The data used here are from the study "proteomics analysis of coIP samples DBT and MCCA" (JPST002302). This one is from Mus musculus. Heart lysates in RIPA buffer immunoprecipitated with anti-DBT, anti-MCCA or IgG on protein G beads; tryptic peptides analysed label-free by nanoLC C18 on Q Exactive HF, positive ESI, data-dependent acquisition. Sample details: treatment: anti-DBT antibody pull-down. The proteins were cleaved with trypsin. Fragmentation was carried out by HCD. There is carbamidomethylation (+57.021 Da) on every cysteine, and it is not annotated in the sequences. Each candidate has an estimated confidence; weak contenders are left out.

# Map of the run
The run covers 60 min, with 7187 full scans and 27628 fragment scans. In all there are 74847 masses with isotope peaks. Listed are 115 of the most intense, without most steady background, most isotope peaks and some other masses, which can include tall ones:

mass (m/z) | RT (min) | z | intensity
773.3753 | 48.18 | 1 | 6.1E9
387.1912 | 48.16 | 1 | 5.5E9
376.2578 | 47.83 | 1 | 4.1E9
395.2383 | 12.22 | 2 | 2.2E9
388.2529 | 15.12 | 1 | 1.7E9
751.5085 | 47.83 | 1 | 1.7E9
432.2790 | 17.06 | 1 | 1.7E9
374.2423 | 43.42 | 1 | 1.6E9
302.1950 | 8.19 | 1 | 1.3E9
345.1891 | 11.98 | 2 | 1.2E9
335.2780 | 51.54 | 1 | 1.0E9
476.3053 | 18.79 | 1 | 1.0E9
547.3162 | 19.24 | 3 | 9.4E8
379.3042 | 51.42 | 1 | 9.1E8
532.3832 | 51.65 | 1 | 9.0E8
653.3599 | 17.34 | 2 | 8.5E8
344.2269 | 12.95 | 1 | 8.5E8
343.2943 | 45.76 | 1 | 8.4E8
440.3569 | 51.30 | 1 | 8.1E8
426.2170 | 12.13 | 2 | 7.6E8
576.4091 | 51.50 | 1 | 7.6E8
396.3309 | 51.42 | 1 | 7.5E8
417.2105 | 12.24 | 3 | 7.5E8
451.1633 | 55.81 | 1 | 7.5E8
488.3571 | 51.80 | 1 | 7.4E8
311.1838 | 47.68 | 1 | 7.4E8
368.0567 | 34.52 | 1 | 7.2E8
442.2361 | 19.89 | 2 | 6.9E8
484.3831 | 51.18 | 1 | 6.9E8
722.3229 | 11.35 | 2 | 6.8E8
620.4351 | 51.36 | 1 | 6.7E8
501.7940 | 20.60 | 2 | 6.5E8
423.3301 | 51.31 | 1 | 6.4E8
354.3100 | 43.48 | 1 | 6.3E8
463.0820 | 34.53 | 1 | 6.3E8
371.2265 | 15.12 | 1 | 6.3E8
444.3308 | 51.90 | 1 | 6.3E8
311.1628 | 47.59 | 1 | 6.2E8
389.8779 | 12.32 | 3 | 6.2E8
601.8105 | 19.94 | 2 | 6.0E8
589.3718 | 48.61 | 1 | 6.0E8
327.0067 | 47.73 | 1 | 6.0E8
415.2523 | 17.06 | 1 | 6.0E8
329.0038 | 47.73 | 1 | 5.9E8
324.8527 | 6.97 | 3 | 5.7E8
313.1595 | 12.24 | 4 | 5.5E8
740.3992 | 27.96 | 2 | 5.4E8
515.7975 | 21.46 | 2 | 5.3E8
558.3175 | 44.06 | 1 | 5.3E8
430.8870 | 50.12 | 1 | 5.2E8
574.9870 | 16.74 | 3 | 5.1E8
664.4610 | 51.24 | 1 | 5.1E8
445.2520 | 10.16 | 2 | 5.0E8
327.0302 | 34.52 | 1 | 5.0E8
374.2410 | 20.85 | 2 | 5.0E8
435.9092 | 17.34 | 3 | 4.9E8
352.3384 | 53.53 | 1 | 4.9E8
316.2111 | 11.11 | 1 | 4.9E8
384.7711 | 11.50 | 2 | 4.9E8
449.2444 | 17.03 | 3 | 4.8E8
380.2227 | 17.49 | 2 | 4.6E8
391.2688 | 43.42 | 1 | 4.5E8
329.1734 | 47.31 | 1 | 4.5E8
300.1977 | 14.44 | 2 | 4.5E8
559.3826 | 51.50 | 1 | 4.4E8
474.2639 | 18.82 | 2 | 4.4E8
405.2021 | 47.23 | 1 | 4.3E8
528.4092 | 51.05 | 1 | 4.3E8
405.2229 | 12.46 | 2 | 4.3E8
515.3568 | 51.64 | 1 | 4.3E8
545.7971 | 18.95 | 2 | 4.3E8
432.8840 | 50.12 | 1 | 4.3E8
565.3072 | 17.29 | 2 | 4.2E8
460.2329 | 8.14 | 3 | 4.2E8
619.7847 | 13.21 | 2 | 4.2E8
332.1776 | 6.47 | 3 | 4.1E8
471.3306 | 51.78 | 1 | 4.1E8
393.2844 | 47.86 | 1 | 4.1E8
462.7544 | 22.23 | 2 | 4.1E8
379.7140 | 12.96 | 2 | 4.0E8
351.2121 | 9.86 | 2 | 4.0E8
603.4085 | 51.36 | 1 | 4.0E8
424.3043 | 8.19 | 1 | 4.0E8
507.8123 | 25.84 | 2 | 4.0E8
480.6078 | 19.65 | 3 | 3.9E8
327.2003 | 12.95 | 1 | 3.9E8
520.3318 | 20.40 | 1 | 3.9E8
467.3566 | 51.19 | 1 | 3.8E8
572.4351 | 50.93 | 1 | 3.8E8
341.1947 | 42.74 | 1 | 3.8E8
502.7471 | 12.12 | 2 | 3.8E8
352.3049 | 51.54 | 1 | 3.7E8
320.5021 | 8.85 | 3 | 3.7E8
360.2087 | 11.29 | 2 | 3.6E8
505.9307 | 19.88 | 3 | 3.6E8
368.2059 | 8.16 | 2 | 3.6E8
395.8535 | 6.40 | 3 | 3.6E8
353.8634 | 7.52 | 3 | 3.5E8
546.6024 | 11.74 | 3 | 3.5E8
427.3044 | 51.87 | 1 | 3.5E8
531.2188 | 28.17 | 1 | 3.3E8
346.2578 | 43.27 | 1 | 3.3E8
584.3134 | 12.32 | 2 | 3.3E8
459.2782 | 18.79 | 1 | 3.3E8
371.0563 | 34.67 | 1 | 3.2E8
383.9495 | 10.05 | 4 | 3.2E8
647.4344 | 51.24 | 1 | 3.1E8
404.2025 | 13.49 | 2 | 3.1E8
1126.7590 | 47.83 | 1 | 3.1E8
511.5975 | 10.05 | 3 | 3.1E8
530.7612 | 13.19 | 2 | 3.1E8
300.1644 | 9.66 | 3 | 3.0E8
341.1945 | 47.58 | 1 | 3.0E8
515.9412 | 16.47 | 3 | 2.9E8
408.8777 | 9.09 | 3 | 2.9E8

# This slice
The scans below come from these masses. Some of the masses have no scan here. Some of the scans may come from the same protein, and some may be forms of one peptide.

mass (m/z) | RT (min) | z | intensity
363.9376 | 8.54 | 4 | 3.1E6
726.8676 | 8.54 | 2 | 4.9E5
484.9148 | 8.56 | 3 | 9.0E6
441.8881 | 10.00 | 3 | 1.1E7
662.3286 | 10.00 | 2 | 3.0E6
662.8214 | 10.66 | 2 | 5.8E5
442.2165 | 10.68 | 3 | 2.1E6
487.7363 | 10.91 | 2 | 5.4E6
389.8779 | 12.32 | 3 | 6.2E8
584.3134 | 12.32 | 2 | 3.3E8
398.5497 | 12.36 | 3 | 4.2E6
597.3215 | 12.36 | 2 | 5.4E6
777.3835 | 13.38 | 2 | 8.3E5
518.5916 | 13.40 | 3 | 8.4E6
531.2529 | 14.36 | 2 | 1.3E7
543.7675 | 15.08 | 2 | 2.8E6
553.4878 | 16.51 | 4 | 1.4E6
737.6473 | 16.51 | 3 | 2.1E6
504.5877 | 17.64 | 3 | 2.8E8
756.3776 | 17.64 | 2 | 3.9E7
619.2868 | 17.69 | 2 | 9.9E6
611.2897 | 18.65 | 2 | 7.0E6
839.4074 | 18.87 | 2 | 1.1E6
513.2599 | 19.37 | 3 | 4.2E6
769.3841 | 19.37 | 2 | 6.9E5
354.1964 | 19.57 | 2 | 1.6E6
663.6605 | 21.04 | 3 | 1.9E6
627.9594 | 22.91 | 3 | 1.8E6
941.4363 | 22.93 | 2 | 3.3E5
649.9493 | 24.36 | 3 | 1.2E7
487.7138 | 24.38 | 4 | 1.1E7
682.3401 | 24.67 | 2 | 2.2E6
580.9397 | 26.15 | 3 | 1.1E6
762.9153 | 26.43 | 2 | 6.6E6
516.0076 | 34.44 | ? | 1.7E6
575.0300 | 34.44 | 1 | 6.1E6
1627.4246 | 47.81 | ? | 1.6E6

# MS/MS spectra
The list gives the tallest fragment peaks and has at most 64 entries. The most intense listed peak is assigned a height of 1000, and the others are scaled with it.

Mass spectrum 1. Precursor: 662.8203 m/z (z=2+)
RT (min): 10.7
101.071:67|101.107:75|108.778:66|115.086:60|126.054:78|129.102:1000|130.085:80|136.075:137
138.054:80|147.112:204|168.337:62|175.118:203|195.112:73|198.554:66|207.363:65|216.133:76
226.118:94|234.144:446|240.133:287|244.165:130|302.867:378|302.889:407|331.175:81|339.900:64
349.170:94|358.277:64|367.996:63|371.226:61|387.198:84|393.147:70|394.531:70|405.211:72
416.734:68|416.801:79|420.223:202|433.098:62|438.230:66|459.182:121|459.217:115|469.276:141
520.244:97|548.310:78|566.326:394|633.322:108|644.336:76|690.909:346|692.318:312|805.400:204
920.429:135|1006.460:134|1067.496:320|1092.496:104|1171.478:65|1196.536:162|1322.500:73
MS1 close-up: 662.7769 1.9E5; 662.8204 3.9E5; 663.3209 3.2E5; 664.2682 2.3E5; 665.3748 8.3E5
Likeliest peptide: KEFDISQQN[Deamidated]SK
Reliability: 0.95
Ions assigned: imm. Q (101.071), a1 (101.107), y1-H2O (129.102), y1-NH3 (130.085), y1 (147.112), y2-H2O (216.133), y2 (234.144), b2-H2O (240.133), y3 (349.170), b3-H2O (387.198), b3 (405.211), internal SQQN[Deamidated] (459.182), y4-H2O (459.217), b5 (633.322), y6 (692.318), y7 (805.400), y8 (920.429), y9 (1067.496), y10 (1196.536)

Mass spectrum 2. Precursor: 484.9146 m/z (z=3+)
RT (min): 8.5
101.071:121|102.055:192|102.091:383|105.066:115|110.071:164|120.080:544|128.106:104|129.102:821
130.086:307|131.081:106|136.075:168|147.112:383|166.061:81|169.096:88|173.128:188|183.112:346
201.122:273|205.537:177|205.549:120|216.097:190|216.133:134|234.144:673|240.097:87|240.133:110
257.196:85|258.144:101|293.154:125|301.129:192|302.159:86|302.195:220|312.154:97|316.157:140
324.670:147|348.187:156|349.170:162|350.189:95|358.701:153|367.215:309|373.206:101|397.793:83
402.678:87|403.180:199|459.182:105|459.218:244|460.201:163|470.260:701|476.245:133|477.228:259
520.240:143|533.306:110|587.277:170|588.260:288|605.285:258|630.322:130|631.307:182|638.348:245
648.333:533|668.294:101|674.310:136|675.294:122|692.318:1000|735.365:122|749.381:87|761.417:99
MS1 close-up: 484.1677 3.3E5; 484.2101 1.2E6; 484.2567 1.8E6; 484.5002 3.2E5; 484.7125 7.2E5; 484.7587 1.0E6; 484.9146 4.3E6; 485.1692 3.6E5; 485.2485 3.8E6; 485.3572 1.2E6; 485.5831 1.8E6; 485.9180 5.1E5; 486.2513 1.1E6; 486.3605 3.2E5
Against scan 1, the neutral mass is about 128.10 Da heavier. The peaks in common include that scan's y1, y2, y3 and y6. Shifted by that mass: scan 1's b3 to 533.306 (b4 here), b5 to 761.417 (b6 here).
Likeliest peptide: KKEFDISQQN[Deamidated]SK
Reliability: 0.85
Other contenders: KKEFDISQQ[Deamidated]NSK [0.10]
The doubt is over which residue is modified.
Ions assigned, taking the likeliest candidate: imm. Q (101.071), imm. E (102.055), imm. F (120.080), b2++ (129.102), y1-NH3 (130.086), y1 (147.112), internal IS-CO (173.128), internal IS-H2O (183.112), internal IS (201.122), internal SQ (216.097), y2-H2O (216.133), y2 (234.144), internal KE-H2O (240.133), b2 (257.196), internal KE (258.144), b5-NH3++ (316.157), b5++ (324.670), y3 (349.170), internal SQQN[Deamidated] (459.182), y4-H2O (459.218), y4-NH3 (460.201), y4 (477.228), internal KEFD (520.240), b4 (533.306), y5-H2O (587.277), y5-NH3 (588.260), y5 (605.285), b5-H2O (630.322), b5-NH3 (631.307), b5 (648.333), y6-H2O (674.310), y6-NH3 (675.294), y6 (692.318), b6 (761.417)

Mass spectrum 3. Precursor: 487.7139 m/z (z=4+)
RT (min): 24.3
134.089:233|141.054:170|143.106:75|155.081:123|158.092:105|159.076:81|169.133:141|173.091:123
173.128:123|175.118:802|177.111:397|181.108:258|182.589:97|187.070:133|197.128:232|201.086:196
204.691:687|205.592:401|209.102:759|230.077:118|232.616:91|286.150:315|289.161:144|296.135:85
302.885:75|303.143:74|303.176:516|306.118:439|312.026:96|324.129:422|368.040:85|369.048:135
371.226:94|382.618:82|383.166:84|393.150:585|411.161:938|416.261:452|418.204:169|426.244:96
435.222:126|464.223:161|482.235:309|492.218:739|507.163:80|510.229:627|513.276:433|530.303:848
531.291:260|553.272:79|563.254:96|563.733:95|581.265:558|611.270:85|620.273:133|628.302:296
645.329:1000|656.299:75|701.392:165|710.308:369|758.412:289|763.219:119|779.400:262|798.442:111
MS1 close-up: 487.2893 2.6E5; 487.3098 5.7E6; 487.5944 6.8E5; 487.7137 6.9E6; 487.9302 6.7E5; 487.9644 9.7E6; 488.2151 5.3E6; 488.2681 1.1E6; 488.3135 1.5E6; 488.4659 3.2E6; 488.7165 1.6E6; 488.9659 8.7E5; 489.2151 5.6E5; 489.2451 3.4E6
Likeliest peptide: HADSVAELGEQIDNLQR with an iron(III) ion in place of three protons (+52.911 Da); the site is not settled
Reliability: 0.90
Ions assigned: y1-NH3 (158.092), internal AD-CO (159.076), y1 (175.118), a2 (181.108), internal AD (187.070), b2 (209.102), internal DN (230.077), y2-NH3 (286.150), a3 (296.135), y2 (303.176), b3-H2O (306.118), b3 (324.129), a4 (383.166), b4-H2O (393.150), b4 (411.161), y3 (416.261), y7-NH3++ (435.222), a5 (482.235), b5-H2O (492.218), b5 (510.229), y4-NH3 (513.276), y4 (530.303), a6 (553.272), b6-H2O (563.254), b6 (581.265), y5-NH3 (628.302), y5 (645.329), y6 (758.412), b7 (763.219)

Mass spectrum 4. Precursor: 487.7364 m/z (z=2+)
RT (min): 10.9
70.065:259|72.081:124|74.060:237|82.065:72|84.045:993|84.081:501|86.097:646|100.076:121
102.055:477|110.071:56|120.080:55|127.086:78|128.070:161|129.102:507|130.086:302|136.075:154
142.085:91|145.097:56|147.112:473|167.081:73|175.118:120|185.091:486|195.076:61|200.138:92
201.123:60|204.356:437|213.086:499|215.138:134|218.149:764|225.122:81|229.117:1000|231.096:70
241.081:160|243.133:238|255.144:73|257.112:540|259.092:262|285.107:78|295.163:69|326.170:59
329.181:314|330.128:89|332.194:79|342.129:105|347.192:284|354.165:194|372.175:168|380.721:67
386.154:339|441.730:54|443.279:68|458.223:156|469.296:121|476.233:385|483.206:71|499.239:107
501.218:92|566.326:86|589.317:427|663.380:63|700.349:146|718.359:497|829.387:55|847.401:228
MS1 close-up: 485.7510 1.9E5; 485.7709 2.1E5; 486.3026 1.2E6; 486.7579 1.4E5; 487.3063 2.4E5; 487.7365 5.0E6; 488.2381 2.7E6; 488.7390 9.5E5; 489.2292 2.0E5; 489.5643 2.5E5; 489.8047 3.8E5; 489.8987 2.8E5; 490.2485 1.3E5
Likeliest peptide: [Delta:H(2)C(2)]-TEELEEAK
Reliability: 0.85
Ions assigned: imm. T (74.060), imm. E-H2O (84.045), imm. K-NH3 (84.081), imm. L/I (86.097), a1 (100.076), imm. E (102.055), b1 (128.070), y1-H2O (129.102), y1-NH3 (130.086), y1 (147.112), y2-H2O (200.138), y2-NH3 (201.123), internal EL-CO (215.138), y2 (218.149), internal EL-H2O (225.122), a2 (229.117), internal EE-CO (231.096), internal EE-H2O (241.081), internal EL (243.133), b2 (257.112), internal EE (259.092), y5++ (295.163), y3-H2O (329.181), internal EEA (330.128), y3 (347.192), internal EEL-H2O (354.165), internal EEL (372.175), b3 (386.154), y4-H2O (458.223), y4 (476.233), b4 (499.239), internal EELE (501.218), y5 (589.317), y6-H2O (700.349), y6 (718.359), y7-H2O (829.387), y7 (847.401)

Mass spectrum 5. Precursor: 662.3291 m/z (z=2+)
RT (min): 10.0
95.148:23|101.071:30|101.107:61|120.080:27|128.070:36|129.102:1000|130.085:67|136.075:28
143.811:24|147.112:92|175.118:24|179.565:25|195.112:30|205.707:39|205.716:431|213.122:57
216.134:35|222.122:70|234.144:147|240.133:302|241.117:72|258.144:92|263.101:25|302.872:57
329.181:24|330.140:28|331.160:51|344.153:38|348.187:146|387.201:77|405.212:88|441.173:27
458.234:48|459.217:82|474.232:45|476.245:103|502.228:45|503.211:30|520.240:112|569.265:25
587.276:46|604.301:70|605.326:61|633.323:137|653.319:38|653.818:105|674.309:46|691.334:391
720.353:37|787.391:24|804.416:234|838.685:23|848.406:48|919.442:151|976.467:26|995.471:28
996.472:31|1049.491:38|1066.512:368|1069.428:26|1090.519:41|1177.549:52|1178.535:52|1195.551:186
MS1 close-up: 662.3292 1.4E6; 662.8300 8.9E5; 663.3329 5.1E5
Against scan 1, the neutral mass is about 0.98 Da lighter. The peaks in common include that scan's b3, b5, y1 and y2. Moved by the same mass: that scan's y3 to 348.187, y6 to 691.334, y7 to 804.416, y8 to 919.442, y9 to 1066.512.
Likeliest peptide: KEFDISQQNSK
Reliability: 0.99
Ions assigned: imm. Q (101.071), a1 (101.107), imm. F (120.080), y1-H2O (129.102), y1-NH3 (130.085), y1 (147.112), y2-H2O (216.134), y2 (234.144), b2-H2O (240.133), b2-NH3 (241.117), b2 (258.144), internal FD (263.101), internal ISQ (329.181), internal QNS (330.140), y3-NH3 (331.160), internal SQQ (344.153), y3 (348.187), b3-H2O (387.201), b3 (405.212), y4-H2O (458.234), y4-NH3 (459.217), y4 (476.245), b4-H2O (502.228), b4-NH3 (503.211), b4 (520.240), y5-NH3 (587.276), y5 (604.301), a5 (605.326), b5 (633.323), precursor-H2O++ (653.319), precursor-NH3++ (653.818), y6-NH3 (674.309), y6 (691.334), b6 (720.353), y7-NH3 (787.391), y7 (804.416), b7 (848.406), y8 (919.442), b8 (976.467), y9-NH3 (1049.491), y9 (1066.512), b9 (1090.519), b10 (1177.549), y10-NH3 (1178.535), y10 (1195.551)

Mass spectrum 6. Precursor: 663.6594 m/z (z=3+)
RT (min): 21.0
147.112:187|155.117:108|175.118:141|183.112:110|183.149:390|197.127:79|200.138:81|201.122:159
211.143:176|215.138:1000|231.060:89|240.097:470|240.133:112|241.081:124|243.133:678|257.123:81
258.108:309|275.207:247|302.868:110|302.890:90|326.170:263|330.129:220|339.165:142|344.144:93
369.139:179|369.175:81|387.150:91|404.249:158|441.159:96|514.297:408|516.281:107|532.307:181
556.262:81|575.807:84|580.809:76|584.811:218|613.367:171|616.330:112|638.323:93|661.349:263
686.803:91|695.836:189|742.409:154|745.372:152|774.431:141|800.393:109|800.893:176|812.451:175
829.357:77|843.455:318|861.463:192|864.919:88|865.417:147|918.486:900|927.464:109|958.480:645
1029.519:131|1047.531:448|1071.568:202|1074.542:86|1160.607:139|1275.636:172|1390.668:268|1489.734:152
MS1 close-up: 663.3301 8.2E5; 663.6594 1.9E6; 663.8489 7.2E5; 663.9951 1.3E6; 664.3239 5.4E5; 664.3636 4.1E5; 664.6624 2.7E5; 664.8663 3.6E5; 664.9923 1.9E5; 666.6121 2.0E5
Likeliest peptide: LEQ[Deamidated]QVDDLEGSLEQEKK
Reliability: 0.55
Other contenders: LEQQ[Deamidated]VDDLEGSLEQEKK [0.40]
The doubt is over which residue is modified.
Ions assigned, taking the likeliest candidate: y1 (147.112), internal SL-H2O (183.112), internal SL (201.122), a2 (215.138), internal DD (231.060), b2 (243.133), internal Q[Deamidated]Q (258.108), y2 (275.207), internal VDD (330.129), internal DDL (344.144), internal EQ[Deamidated]Q-H2O (369.139), internal EQ[Deamidated]Q (387.150), y3 (404.249), y4-H2O (514.297), y4 (532.307), y10++ (580.809), y11++ (638.323), y5 (661.349), y12++ (695.836), y13++ (745.372), y6 (774.431), y14-H2O++ (800.393), y14-NH3++ (800.893), b7 (829.357), y7-H2O (843.455), y7 (861.463), y15-H2O++ (864.919), y15-H2O++ iso1 (865.417), y8 (918.486), y9-H2O (1029.519), y9 (1047.531), y10 (1160.607), y11 (1275.636), y12 (1390.668), y13 (1489.734)

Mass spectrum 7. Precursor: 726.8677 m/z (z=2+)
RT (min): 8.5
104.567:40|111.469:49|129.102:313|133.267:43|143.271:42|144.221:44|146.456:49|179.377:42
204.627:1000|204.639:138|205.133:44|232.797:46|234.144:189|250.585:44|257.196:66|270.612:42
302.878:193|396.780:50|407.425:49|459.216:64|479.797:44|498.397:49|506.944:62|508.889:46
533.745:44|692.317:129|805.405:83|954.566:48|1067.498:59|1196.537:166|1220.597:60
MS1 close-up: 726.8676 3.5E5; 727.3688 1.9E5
Likeliest peptide: KKEFDISQ[Deamidated]QNSK
Reliability: 0.40
Other contenders: KKEFDISQQN[Deamidated]SK [0.35]; KKEFDISQQ[Deamidated]NSK [0.15]
The doubt is over which residue is modified.
Ions assigned, taking the likeliest candidate: y1-H2O (129.102), y2 (234.144), b2 (257.196), y4-NH3 (459.216), y6 (692.317), y7 (805.405), y9 (1067.498), y10 (1196.537)

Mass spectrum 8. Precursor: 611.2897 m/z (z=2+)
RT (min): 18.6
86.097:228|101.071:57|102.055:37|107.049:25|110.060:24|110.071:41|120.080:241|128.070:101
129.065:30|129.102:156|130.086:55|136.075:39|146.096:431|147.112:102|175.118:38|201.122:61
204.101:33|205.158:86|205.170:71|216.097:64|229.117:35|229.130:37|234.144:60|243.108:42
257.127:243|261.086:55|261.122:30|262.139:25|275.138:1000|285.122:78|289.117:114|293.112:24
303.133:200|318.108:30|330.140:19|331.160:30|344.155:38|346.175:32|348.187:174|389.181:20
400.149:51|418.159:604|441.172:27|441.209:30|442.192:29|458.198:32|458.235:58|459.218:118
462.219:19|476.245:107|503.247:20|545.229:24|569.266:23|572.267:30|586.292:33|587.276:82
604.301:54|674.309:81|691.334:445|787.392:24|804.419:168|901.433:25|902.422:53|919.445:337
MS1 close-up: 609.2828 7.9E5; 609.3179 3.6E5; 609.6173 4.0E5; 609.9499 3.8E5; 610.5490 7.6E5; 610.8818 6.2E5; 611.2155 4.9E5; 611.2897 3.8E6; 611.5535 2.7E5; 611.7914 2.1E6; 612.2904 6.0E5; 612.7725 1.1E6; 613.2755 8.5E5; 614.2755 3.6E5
Relative to scan 5, the neutral mass is about 102.08 Da lighter. The peaks in common include that scan's y1, y2, y3, y4, y5, y6, y7 and y8. Shifted by that mass: that scan's b3 to 303.133 (b2 here), b4 to 418.159 (b3 here).
Likeliest peptide: [Delta:H(2)C(2)]-EFDISQQNSK
Reliability: 0.85
Ions assigned: imm. L/I (86.097), imm. Q (101.071), imm. E (102.055), imm. F (120.080), a1 (128.070), y1-H2O (129.102), y1-NH3 (130.086), y1 (147.112), internal IS (201.122), internal SQ (216.097), internal DI (229.117), y2 (234.144), internal QN (243.108), a2 (275.138), b2-H2O (285.122), b2 (303.133), internal QNS (330.140), y3-NH3 (331.160), internal SQQ (344.155), y6++ (346.175), y3 (348.187), b3-H2O (400.149), b3 (418.159), internal SQQN (458.198), y4-H2O (458.235), y4-NH3 (459.218), y4 (476.245), y5-H2O (586.292), y5-NH3 (587.276), y5 (604.301), y6-NH3 (674.309), y6 (691.334), y7-NH3 (787.392), y7 (804.419), y8-H2O (901.433), y8-NH3 (902.422), y8 (919.445)

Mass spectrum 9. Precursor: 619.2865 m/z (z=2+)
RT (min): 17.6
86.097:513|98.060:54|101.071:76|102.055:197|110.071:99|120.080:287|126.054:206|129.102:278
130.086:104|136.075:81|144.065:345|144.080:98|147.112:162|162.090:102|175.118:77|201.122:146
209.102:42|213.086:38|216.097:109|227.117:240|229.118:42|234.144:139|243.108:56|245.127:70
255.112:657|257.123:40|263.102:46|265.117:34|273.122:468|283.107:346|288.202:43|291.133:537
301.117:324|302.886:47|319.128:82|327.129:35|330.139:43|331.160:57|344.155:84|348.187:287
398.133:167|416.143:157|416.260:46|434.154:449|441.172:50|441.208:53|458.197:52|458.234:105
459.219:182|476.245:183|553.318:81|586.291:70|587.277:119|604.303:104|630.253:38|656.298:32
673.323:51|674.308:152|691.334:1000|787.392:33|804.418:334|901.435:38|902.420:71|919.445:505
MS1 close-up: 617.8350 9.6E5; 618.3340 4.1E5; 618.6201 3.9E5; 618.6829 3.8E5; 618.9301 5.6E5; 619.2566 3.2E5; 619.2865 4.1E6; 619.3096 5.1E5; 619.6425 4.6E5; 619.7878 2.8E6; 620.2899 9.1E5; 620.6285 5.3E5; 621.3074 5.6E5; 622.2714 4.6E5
Compared with scan 8, this peptide measures about 15.99 Da heavier. Recurring here: scan 8's y1, y2, y3, y4, y5, y6, y7 and y8. Moved by the same mass: that scan's b2 to 319.128, b3 to 434.154.
Likeliest peptide: [Acetyl]-EFDISQQNSK
Reliability: 0.85
Ions assigned: imm. L/I (86.097), imm. Q (101.071), imm. E (102.055), imm. F (120.080), y1-H2O (129.102), y1-NH3 (130.086), a1 (144.065), y1 (147.112), internal IS (201.122), internal SQ (216.097), internal DI (229.118), y2 (234.144), internal QN (243.108), internal QQ (257.123), internal FD (263.102), a2 (291.133), b2-H2O (301.117), b2 (319.128), internal QNS (330.139), y3-NH3 (331.160), internal SQQ (344.155), y3 (348.187), b3-H2O (416.143), b3 (434.154), internal SQQN (458.197), y4-H2O (458.234), y4-NH3 (459.219), y4 (476.245), y5-H2O (586.291), y5-NH3 (587.277), y5 (604.303), y6-H2O (673.323), y6-NH3 (674.308), y6 (691.334), y7-NH3 (787.392), y7 (804.418), y8-H2O (901.435), y8-NH3 (902.420), y8 (919.445)

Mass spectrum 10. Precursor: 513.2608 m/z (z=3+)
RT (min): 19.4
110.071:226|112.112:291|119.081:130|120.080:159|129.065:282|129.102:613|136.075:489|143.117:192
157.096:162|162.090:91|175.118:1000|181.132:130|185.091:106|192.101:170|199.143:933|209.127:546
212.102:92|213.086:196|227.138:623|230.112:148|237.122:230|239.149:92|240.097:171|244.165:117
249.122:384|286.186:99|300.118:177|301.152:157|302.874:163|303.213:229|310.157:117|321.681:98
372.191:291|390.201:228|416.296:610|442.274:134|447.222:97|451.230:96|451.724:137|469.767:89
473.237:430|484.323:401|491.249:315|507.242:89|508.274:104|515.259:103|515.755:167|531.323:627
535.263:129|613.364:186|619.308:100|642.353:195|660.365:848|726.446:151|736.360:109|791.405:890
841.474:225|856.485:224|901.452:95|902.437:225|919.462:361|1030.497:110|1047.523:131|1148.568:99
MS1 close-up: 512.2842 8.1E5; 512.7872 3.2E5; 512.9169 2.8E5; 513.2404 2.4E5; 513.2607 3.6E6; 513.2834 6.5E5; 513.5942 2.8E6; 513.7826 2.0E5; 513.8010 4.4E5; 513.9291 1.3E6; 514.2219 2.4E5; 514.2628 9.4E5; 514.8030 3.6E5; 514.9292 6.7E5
Likeliest peptide: [Delta:H(2)C(2)]-LSYTQQMEDLKR
Reliability: 0.90
Ions assigned: a1 (112.112), imm. Y (136.075), y1 (175.118), a2 (199.143), b2-H2O (209.127), internal TQ-H2O (212.102), b2 (227.138), internal TQ (230.112), y2-NH3 (286.186), y2 (303.213), y5-H2O++ (321.681), b3-H2O (372.191), b3 (390.201), y3 (416.296), y7-H2O++ (451.230), y7-NH3++ (451.724), b4-H2O (473.237), b4 (491.249), y8-H2O++ (515.259), y8-NH3++ (515.755), y4 (531.323), b5 (619.308), y5-H2O (642.353), y5 (660.365), y6 (791.405), y7-H2O (901.452), y7-NH3 (902.437), y7 (919.462), y8-NH3 (1030.497), y8 (1047.523), y9 (1148.568)

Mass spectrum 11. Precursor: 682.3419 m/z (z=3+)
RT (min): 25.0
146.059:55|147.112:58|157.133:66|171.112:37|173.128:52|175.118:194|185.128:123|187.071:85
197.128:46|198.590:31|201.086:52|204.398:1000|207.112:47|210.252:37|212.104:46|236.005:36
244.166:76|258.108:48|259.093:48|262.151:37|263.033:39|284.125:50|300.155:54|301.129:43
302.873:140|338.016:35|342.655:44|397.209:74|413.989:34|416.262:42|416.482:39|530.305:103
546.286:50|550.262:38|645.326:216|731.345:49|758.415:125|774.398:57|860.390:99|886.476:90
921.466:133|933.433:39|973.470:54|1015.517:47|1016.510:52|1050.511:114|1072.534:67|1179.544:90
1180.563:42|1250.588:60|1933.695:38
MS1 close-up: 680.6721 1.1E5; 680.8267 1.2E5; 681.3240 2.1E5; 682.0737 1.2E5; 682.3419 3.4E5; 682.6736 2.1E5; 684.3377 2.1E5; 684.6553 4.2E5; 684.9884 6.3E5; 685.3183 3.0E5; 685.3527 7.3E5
Relative to scan 3, the neutral mass is about 97.18 Da heavier. Shared peaks include that scan's y1, y3, y4, y5 and y6. Shifted by that mass: that scan's b7 to 860.390 (b8 here).
Likeliest peptide: KHADSVAELGEQIDNLQR with a sodium ion in place of a proton (+21.982 Da) (unlocalised)
Reliability: 0.90
Ions assigned: y1 (175.118), internal VAE (300.155), y3 (416.262), y4 (530.305), y5 (645.326), b7 (731.345), y6 (758.415), b8 (860.390), y7 (886.476), b9 (973.470), y8 (1015.517), y9 (1072.534)

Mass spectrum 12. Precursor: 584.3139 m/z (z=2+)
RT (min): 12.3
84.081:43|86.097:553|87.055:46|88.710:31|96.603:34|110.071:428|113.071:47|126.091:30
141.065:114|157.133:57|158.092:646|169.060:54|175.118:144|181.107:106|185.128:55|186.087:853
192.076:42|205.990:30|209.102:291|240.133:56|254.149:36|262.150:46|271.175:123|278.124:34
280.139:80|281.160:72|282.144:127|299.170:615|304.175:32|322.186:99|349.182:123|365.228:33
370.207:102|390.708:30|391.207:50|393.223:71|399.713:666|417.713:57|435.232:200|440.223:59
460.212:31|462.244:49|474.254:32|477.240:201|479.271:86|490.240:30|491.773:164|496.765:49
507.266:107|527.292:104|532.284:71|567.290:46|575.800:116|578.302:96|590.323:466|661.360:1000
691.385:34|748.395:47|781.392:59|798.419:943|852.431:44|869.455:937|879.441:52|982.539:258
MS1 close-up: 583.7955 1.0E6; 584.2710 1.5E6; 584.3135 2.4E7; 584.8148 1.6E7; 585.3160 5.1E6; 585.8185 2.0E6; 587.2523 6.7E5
Likeliest peptide: NALAHALQSSR
Reliability: 0.99
Ions assigned: imm. L/I (86.097), a1 (87.055), imm. H (110.071), internal AL-CO (157.133), a2 (158.092), b2-NH3 (169.060), y1 (175.118), internal AH-CO (181.107), internal AL (185.128), b2 (186.087), internal AH (209.102), y2 (262.150), a3 (271.175), internal AHA (280.139), b3-H2O (281.160), b3-NH3 (282.144), b3 (299.170), internal LAH (322.186), y3 (349.182), b4 (370.207), y7-H2O++ (390.708), internal ALAH (393.223), y7++ (399.713), y8++ (435.232), y4-NH3 (460.212), y4 (477.240), a5 (479.271), b5-NH3 (490.240), y9++ (491.773), b5 (507.266), y10++ (527.292), precursor-NH3++ (575.800), b6 (578.302), y5 (590.323), y6 (661.360), b7 (691.385), y7-NH3 (781.392), y7 (798.419), y8-NH3 (852.431), y8 (869.455), y9 (982.539)

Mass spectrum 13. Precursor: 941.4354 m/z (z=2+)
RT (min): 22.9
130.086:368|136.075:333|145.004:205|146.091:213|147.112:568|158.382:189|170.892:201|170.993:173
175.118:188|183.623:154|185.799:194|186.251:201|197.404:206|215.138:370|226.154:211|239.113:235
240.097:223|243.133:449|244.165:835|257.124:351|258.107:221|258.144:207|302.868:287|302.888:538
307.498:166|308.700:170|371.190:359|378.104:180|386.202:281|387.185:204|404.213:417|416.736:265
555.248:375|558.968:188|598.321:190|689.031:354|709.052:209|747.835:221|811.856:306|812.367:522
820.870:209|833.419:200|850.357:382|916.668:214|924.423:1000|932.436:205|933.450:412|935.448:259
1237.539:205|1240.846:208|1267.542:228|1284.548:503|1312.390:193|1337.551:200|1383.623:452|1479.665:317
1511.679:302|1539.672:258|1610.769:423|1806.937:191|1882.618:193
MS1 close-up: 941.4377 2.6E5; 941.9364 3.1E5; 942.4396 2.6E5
Likeliest peptide: LEQQVDDLEGSLEQEK + a sodium ion in place of a proton (+21.982 Da) (site open)
Reliability: 0.90
Ions assigned: y1-NH3 (130.086), y1 (147.112), a2 (215.138), internal EQ-H2O (240.097), b2 (243.133), internal QQ (257.124), internal EQ (258.107), y2-H2O (258.144), b3 (371.190), y3-H2O (386.202), y3-NH3 (387.185), y3 (404.213), b5 (598.321), y13-NH3++ (747.835), y14-NH3++ (811.856), y7 (812.367), b8-NH3 (924.423), precursor-H2O++ (932.436), y11-NH3 (1267.542), y11 (1284.548), y12 (1383.623), y13 (1511.679)

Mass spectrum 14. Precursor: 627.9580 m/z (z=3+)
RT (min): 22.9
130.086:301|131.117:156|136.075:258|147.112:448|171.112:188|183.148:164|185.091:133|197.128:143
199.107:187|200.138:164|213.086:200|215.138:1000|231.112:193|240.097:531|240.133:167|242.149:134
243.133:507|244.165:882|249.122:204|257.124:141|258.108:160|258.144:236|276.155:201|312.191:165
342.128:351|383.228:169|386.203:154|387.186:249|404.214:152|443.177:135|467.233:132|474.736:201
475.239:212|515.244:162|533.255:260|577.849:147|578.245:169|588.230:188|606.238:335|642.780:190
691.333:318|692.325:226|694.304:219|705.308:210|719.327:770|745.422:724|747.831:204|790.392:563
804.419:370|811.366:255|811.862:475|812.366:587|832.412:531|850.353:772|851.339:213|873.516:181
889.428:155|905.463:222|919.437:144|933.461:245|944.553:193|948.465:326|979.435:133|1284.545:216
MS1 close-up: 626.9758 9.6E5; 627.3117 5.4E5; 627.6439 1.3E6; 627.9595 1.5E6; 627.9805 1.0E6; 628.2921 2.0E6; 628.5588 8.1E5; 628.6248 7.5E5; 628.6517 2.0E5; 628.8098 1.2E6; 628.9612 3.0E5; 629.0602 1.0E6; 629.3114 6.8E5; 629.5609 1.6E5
Same neutral mass as scan 13, at another charge and at about the same time. A modification may sit on another residue here, which would move the fragments between the two sites. Shared peaks include scan 13's b2, y1, y3 and y11.
Likeliest peptide: LEQQVDDLEGSLEQEK + a sodium ion in place of a proton (+21.982 Da) (site open)
Reliability: 0.90
Ions assigned: y1-NH3 (130.086), y1 (147.112), a2 (215.138), b2 (243.133), y2-H2O (258.144), y2 (276.155), y3-H2O (386.203), y3-NH3 (387.186), y3 (404.214), y4-H2O (515.244), y4 (533.255), y11++ (642.780), y13-NH3++ (747.831), y7 (790.392), y14-H2O++ (811.366), y14-NH3++ (811.862), y14-NH3++ iso1 (812.366), b7 (850.353), y8 (919.437), y11 (1284.545)

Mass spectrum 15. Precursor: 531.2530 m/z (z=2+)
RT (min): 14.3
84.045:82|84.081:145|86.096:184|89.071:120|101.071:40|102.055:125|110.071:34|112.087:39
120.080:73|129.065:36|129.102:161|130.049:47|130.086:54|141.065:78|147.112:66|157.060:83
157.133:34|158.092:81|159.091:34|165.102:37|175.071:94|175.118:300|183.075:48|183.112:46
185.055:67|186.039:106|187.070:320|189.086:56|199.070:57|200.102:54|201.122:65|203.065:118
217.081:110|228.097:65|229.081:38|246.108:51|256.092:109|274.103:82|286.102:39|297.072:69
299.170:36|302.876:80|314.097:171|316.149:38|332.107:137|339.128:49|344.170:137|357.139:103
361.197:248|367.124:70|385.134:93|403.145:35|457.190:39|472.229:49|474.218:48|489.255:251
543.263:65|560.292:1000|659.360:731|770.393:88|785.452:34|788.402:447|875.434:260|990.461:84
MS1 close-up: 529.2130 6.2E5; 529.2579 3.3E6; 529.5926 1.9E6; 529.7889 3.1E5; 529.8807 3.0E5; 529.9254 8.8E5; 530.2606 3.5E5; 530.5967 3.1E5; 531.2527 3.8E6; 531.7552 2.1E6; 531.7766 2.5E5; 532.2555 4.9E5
Likeliest peptide: AN[Deamidated]SEVAQWR
Reliability: 0.99
Ions assigned: imm. E-H2O (84.045), imm. Q (101.071), imm. E (102.055), imm. R-NH3 (112.087), y1-NH3 (158.092), imm. W (159.091), internal N[Deamidated]S-CO (175.071), y1 (175.118), internal N[Deamidated]S-H2O (185.055), b2 (187.070), internal SE-CO (189.086), internal SE-H2O (199.070), internal AQ (200.102), internal N[Deamidated]S (203.065), internal SE (217.081), a3 (246.108), b3-H2O (256.092), b3 (274.103), internal VAQ (299.170), internal N[Deamidated]SE-H2O (314.097), internal SEV (316.149), internal N[Deamidated]SE (332.107), y2-NH3 (344.170), y2 (361.197), b4-H2O (385.134), b4 (403.145), y3-NH3 (472.229), y3 (489.255), y4-NH3 (543.263), y4 (560.292), y5 (659.360), y6-H2O (770.393), y6 (788.402), y7 (875.434), y8 (990.461)

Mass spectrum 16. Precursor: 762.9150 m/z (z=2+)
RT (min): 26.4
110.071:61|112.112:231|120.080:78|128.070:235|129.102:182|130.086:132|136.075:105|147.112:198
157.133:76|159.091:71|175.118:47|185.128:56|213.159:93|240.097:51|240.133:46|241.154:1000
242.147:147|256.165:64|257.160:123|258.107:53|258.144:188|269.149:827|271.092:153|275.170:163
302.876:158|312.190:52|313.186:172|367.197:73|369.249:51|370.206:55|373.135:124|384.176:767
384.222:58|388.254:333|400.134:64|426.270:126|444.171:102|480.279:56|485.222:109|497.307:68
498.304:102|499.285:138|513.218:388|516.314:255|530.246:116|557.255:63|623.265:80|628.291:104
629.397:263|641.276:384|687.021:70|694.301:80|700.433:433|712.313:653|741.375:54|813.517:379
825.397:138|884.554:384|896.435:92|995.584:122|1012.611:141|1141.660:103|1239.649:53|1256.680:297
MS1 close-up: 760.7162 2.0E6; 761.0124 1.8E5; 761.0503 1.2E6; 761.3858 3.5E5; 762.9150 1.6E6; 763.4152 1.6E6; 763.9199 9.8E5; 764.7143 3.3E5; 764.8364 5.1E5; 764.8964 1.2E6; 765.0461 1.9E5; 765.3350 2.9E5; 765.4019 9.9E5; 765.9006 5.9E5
Likeliest peptide: [Delta:H(2)C(2)]-IEDEQALALQLQK
Reliability: 0.90
Ions assigned: a1 (112.112), y1-H2O (129.102), y1-NH3 (130.086), y1 (147.112), internal AL-CO (157.133), internal AL (185.128), internal EQ-H2O (240.097), a2 (241.154), internal LQ (242.147), internal ALA (256.165), y2-H2O (257.160), internal EQ (258.107), y2-NH3 (258.144), b2 (269.149), y2 (275.170), internal QAL (313.186), internal ALAL (369.249), internal QLQ (370.206), internal DEQ (373.135), b3 (384.176), internal QALA (384.222), y3 (388.254), internal LALQ (426.270), internal DEQA (444.171), a4 (485.222), y4-H2O (498.304), y4-NH3 (499.285), b4 (513.218), y4 (516.314), b5-H2O (623.265), y5 (629.397), b5 (641.276), b6-H2O (694.301), y6 (700.433), b6 (712.313), y7 (813.517), b7 (825.397), y8 (884.554), b8 (896.435), y9-NH3 (995.584), y9 (1012.611), y10 (1141.660), y11-NH3 (1239.649), y11 (1256.680)

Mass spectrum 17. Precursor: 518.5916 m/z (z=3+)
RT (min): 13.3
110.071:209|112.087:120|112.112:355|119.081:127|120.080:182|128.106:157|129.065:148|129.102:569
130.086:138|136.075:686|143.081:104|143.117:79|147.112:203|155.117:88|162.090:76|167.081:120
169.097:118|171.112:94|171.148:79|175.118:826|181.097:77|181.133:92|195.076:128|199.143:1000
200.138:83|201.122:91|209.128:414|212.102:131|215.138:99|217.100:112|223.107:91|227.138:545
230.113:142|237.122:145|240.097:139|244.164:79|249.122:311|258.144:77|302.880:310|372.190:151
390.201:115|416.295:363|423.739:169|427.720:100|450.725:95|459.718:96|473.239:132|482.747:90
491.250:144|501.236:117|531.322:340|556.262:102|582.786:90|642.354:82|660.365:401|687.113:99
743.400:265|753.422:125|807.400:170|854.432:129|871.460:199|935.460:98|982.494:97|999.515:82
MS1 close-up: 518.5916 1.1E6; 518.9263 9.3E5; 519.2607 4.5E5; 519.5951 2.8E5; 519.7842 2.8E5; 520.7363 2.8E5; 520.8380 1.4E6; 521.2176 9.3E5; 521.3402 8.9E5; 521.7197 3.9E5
Relative to scan 10, the neutral mass is about 15.99 Da heavier. Recurring here: that scan's b2, b3, b4, y1, y3, y4 and y5. Moved by the same mass: that scan's y6 to 807.400, y7 to 935.460.
Likeliest peptide: [Delta:H(2)C(2)]-LSYTQQM[Oxidation]EDLKR
Reliability: 0.90
Ions assigned: imm. R-NH3 (112.087), a1 (112.112), imm. Y (136.075), y1 (175.118), a2 (199.143), y3-NH3++ (200.138), b2-H2O (209.128), internal TQ-H2O (212.102), b2 (227.138), internal TQ (230.113), b3-H2O (372.190), b3 (390.201), y3 (416.295), y7-NH3++ (459.718), b4-H2O (473.239), b4 (491.250), y4 (531.322), y9++ (582.786), y5-H2O (642.354), y5 (660.365), y6-CH4SO (743.400), y6 (807.400), y7-CH4SO (871.460), y7 (935.460), y8-CH4SO (999.515)

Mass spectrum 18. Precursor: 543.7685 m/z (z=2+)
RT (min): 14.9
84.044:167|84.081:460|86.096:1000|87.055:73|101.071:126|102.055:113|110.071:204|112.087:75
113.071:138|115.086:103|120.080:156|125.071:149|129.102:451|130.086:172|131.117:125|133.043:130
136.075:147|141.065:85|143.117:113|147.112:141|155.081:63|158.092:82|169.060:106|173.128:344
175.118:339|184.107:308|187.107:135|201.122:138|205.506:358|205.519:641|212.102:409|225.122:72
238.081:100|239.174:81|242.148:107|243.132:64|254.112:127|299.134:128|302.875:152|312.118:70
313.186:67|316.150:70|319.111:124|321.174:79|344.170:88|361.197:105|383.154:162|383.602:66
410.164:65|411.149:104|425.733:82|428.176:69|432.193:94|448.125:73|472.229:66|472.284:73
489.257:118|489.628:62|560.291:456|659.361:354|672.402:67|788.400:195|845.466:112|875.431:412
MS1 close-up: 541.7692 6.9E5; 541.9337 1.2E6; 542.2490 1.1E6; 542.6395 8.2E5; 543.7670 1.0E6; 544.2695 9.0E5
Compared with scan 15, the neutral mass is about 25.03 Da heavier. Recurring here: scan 15's y1, y2, y3, y4, y5, y6 and y7. Shifted by that mass: scan 15's b2 to 212.102, b3 to 299.134, b4 to 428.176.
Likeliest peptide: [Delta:H(2)C(2)]-ANSEVAQWR
Reliability: 0.85
Ions assigned: imm. E-H2O (84.044), imm. N (87.055), imm. Q (101.071), imm. E (102.055), imm. R-NH3 (112.087), y1-NH3 (158.092), y1 (175.118), a2 (184.107), b2 (212.102), b3 (299.134), internal SEV (316.150), y2-NH3 (344.170), y2 (361.197), b4-H2O (410.164), b4-NH3 (411.149), b4 (428.176), y3-NH3 (472.229), y3 (489.257), y4 (560.291), y5 (659.361), y6 (788.400), y7 (875.431)

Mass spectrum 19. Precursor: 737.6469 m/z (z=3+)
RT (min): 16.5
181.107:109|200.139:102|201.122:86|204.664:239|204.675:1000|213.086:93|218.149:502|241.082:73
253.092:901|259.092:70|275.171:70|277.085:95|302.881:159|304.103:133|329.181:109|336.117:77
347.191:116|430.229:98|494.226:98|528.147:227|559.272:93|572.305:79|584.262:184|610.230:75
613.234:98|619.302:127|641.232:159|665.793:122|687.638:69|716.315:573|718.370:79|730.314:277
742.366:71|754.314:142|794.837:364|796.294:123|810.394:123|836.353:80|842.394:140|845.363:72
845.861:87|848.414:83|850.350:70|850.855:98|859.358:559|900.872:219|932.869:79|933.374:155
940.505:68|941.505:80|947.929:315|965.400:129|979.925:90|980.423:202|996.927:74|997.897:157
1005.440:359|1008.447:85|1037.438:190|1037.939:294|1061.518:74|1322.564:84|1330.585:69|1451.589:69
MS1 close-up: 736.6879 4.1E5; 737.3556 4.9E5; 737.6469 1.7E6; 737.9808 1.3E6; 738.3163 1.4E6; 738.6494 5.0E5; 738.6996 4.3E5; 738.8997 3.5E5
Likeliest peptide: HDCDLLREQYEEEM[Oxidation]EAK
Reliability: 0.99
Ions assigned: y2-H2O (200.139), y2-NH3 (201.122), y2 (218.149), internal EE-H2O (241.082), b2 (253.092), internal EE (259.092), internal EM[Oxidation] (277.085), y3-H2O (329.181), y3 (347.191), y4-CH4SO (430.229), y4 (494.226), b4 (528.147), y5-CH4SO (559.272), b9++ (584.262), a5 (613.234), b5 (641.232), b10++ (665.793), precursor-CH4SO+++ (716.315), b11++ (730.314), b6 (754.314), b12++ (794.837), y13-CH4SO++ (810.394), y13++ (842.394), b13-H2O++ (850.350), b13-H2O++ iso1 (850.855), b13++ (859.358), b14++ (932.869), b14++ iso1 (933.374), y15-CH4SO++ (947.929), y15++ (979.925), y8-CH4SO (980.423), y16-CH4SO++ (1005.440), y16++ (1037.438), y16++ iso1 (1037.939), b10 (1330.585)

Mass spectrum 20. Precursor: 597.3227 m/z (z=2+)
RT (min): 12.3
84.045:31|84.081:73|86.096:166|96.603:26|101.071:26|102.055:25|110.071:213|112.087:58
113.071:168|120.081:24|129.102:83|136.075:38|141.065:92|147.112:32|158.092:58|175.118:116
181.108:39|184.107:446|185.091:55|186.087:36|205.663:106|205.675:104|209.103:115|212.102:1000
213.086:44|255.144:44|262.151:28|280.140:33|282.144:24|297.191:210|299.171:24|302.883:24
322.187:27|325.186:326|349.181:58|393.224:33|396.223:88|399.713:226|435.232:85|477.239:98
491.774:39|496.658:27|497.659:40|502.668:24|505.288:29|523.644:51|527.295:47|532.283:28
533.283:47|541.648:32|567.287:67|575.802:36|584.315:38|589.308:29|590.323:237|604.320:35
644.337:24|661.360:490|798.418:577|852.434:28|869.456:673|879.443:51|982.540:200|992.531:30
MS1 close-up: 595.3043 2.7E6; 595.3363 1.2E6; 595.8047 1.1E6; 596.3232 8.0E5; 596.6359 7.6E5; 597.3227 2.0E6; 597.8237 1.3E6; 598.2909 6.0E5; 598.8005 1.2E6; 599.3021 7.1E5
Relative to scan 12, the neutral mass is about 26.02 Da heavier. Recurring here: that scan's y6, y7, y7++, y8, y8++, y9, y9++ and y10++. Moved by the same mass: scan 12's b2 to 212.102, b3 to 325.186, b4 to 396.223, b5 to 533.283, b6 to 604.320.
Likeliest peptide: [Delta:H(2)C(2)]-NALAHALQSSR
Reliability: 0.90
Ions assigned: imm. Q-NH3 (84.045), imm. L/I (86.096), imm. Q (101.071), imm. H (110.071), imm. R-NH3 (112.087), a1 (113.071), b1 (141.065), y1-NH3 (158.092), y1 (175.118), internal AH-CO (181.108), a2 (184.107), internal AH (209.103), b2 (212.102), y2 (262.151), internal AHA (280.140), a3 (297.191), internal LAH (322.187), b3 (325.186), y3 (349.181), internal ALAH (393.224), b4 (396.223), y7++ (399.713), y8++ (435.232), y4 (477.239), y9++ (491.774), a5 (505.288), y10++ (527.295), b5 (533.283), y5 (590.323), b6 (604.320), y6-NH3 (644.337), y6 (661.360), y7 (798.418), y8-NH3 (852.434), y8 (869.456), y9 (982.540)

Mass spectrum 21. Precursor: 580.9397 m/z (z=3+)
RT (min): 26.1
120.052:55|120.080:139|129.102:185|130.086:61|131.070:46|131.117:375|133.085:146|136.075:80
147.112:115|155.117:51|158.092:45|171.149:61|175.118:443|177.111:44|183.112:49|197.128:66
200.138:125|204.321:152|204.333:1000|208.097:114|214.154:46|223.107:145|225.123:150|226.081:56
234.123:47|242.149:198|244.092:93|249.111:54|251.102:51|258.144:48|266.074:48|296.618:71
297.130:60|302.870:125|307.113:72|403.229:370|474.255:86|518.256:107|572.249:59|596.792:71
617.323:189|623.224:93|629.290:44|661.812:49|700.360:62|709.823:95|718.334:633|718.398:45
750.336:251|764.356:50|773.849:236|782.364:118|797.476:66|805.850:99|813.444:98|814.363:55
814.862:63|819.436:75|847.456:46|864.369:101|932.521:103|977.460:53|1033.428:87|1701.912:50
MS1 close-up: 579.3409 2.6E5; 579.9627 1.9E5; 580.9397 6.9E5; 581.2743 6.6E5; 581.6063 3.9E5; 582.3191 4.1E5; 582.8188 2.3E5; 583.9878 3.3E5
Likeliest peptide: LQNEIEDLM[Oxidation]VDVER plus a sodium ion in place of a proton (+21.982 Da), site not determined
Reliability: 0.90
Ions assigned: y1-NH3 (158.092), y1 (175.118), a2 (214.154), b2-NH3 (225.123), b2 (242.149), y3 (403.229), y4 (518.256), y9++ (572.249), y5 (617.323), y6-CH4SO (700.360), y12-CH4SO++ (718.334), y12++ (750.336), y6 (764.356), y13-CH4SO++ (782.364), y13-NH3++ (805.850), y7-CH4SO (813.444), y13++ (814.363), y13++ iso1 (814.862), b7 (864.369), b8 (977.460)

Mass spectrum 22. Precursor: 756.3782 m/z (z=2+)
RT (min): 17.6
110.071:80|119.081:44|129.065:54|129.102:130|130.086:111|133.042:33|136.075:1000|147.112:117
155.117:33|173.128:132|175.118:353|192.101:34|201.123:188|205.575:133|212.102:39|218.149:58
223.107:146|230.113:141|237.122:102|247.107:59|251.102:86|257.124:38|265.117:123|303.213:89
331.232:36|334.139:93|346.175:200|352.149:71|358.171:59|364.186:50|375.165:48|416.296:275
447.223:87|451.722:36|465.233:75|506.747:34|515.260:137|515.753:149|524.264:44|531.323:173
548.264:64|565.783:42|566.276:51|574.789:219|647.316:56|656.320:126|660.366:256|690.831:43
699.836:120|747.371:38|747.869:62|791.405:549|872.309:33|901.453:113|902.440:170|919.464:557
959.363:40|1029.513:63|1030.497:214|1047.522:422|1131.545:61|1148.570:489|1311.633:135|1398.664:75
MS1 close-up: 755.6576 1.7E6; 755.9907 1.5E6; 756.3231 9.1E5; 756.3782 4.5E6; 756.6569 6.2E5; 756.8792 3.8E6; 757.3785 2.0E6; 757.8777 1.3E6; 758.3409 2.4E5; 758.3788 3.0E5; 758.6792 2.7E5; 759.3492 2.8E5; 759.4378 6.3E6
Against scan 10, this peptide measures about 26.02 Da lighter. Recurring here: that scan's y2, y3, y4, y5, y6, y7, y8 and y9. Moved by the same mass: scan 10's b2 to 201.123, b3 to 364.186, b4 to 465.233.
Likeliest peptide: LSYTQQMEDLKR
Reliability: 0.99
Ions assigned: imm. Y (136.075), a2 (173.128), y1 (175.118), b2 (201.123), internal TQ-H2O (212.102), internal SY-CO (223.107), internal TQ (230.113), internal YT-CO (237.122), internal YT-H2O (247.107), internal SY (251.102), internal QQ (257.124), internal YT (265.117), y2 (303.213), internal SYT-H2O (334.139), b3-H2O (346.175), internal SYT (352.149), internal TQQ (358.171), b3 (364.186), y3 (416.296), b4-H2O (447.223), y7-NH3++ (451.722), b4 (465.233), y8-H2O++ (515.260), y8-NH3++ (515.753), y8++ (524.264), y4 (531.323), y9-H2O++ (565.783), y9-NH3++ (566.276), y9++ (574.789), y10-H2O++ (647.316), y10++ (656.320), y5 (660.366), y11-H2O++ (690.831), y11++ (699.836), precursor-H2O++ (747.371), precursor-NH3++ (747.869), y6 (791.405), y7-H2O (901.453), y7-NH3 (902.440), y7 (919.464), y8-H2O (1029.513), y8-NH3 (1030.497), y8 (1047.522), y9-NH3 (1131.545), y9 (1148.570), y10 (1311.633), y11 (1398.664)

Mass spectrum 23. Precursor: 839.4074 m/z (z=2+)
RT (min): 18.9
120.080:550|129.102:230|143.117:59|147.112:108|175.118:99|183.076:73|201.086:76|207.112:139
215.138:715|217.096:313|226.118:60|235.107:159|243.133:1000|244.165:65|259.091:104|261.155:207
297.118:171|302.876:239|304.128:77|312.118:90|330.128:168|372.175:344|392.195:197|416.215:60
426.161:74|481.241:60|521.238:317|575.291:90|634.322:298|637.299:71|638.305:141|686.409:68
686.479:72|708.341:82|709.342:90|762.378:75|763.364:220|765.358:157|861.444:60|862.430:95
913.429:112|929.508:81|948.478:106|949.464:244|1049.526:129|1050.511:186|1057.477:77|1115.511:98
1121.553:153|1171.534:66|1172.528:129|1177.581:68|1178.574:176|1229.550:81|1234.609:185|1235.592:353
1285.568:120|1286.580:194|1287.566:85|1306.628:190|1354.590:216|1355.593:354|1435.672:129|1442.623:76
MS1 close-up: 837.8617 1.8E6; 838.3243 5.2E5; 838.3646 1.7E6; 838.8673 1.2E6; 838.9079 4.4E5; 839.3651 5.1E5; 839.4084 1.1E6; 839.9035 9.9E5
Likeliest peptide: LEEAGGATSVQ[Deamidated]IEMNK
Reliability: 0.90
Ions assigned: y1-H2O (129.102), y1 (147.112), internal EA-H2O (183.076), internal EA (201.086), a2 (215.138), b2 (243.133), internal EE (259.091), y2 (261.155), internal EEA-H2O (312.118), internal EEA (330.128), b3 (372.175), y3 (392.195), y4 (521.238), y5 (634.322), y6 (763.364), y7 (862.430), y8 (949.464), y9 (1050.511), y10 (1121.553), y11 (1178.574), y12 (1235.592), y13 (1306.628), y14 (1435.672)

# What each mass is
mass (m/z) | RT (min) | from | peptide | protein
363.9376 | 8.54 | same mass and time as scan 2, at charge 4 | KKEFDISQQN[Deamidated]SK (site uncertain) | Myh6
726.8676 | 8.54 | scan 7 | KKEFDISQ[Deamidated]QNSK (site uncertain) | Myh6
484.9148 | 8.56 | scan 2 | KKEFDISQQN[Deamidated]SK (site uncertain) | Myh6
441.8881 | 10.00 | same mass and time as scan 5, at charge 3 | KEFDISQQNSK | Myh6
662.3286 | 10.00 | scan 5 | KEFDISQQNSK | Myh6
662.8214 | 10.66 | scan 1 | KEFDISQQN[Deamidated]SK | Myh6
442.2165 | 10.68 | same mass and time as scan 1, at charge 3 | KEFDISQQN[Deamidated]SK | Myh6
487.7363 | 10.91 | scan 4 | [Delta:H(2)C(2)]-TEELEEAK | Myh6 (or a close relative)
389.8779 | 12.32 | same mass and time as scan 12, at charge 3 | NALAHALQSSR | Myh6 (or a close relative)
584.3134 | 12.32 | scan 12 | NALAHALQSSR | Myh6 (or a close relative)
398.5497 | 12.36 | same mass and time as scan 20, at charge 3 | [Delta:H(2)C(2)]-NALAHALQSSR | Myh6 (or a close relative)
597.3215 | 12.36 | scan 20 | [Delta:H(2)C(2)]-NALAHALQSSR | Myh6 (or a close relative)
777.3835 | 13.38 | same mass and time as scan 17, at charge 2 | [Delta:H(2)C(2)]-LSYTQQM[Oxidation]EDLKR | Myh6
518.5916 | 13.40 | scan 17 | [Delta:H(2)C(2)]-LSYTQQM[Oxidation]EDLKR | Myh6
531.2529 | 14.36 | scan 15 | AN[Deamidated]SEVAQWR | Myh6 (or a close relative)
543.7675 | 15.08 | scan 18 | [Delta:H(2)C(2)]-ANSEVAQWR | Myh6 (or a close relative)
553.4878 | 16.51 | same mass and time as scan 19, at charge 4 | HDCDLLREQYEEEM[Oxidation]EAK | Myh6
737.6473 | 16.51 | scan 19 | HDCDLLREQYEEEM[Oxidation]EAK | Myh6
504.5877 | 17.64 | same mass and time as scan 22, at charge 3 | LSYTQQMEDLKR | Myh6
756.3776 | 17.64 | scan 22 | LSYTQQMEDLKR | Myh6
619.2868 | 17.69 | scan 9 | [Acetyl]-EFDISQQNSK | Myh6
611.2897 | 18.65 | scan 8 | [Delta:H(2)C(2)]-EFDISQQNSK | Myh6
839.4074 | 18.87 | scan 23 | LEEAGGATSVQ[Deamidated]IEMNK | Myh6 (or a close relative)
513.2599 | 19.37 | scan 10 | [Delta:H(2)C(2)]-LSYTQQMEDLKR | Myh6
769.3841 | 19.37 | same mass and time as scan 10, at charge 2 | [Delta:H(2)C(2)]-LSYTQQMEDLKR | Myh6
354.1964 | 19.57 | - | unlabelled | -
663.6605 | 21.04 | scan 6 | LEQ[Deamidated]QVDDLEGSLEQEKK (site uncertain) | Myh6 (or a close relative)
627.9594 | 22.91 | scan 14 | LEQQVDDLEGSLEQEK with a sodium ion in place of a proton (+21.982 Da); the site is not settled | Myh6 (or a close relative)
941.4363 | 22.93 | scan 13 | LEQQVDDLEGSLEQEK + a sodium ion in place of a proton (+21.982 Da) (site open) | Myh6 (or a close relative)
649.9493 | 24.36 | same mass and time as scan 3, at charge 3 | HADSVAELGEQIDNLQR and an iron(III) ion in place of three protons (+52.911 Da), position not fixed by the fragments | Myh6 (or a close relative)
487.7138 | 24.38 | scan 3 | HADSVAELGEQIDNLQR with an iron(III) ion in place of three protons (+52.911 Da); the site is not settled | Myh6 (or a close relative)
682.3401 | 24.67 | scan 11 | KHADSVAELGEQIDNLQR with a sodium ion in place of a proton (+21.982 Da); the site is not settled | Myh6 (or a close relative)
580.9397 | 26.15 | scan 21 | LQNEIEDLM[Oxidation]VDVER with a sodium ion in place of a proton (+21.982 Da); the site is not settled | Myh6 (or a close relative)
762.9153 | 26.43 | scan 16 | [Delta:H(2)C(2)]-IEDEQALALQLQK | Myh6
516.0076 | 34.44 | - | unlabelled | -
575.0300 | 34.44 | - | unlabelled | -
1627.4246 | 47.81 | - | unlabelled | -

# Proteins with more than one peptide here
- Scans 1, 2, 3, 4, 5, 6, 7, 8, 9, 10, 11, 12, 13, 14, 15, 16, 17, 18, 19, 20, 21, 22 and 23: 15 peptides of Myosin-6 (Myh6, Q02566). These scans cover residues 1029-1045, 1084-1108, 1152-1167, 1197-1214, 1308-1319, 1329-1356, 1366-1374, 1385-1392 and 1423-1436 of its 1938 residues. 9 of the peptides could also come from a close relative.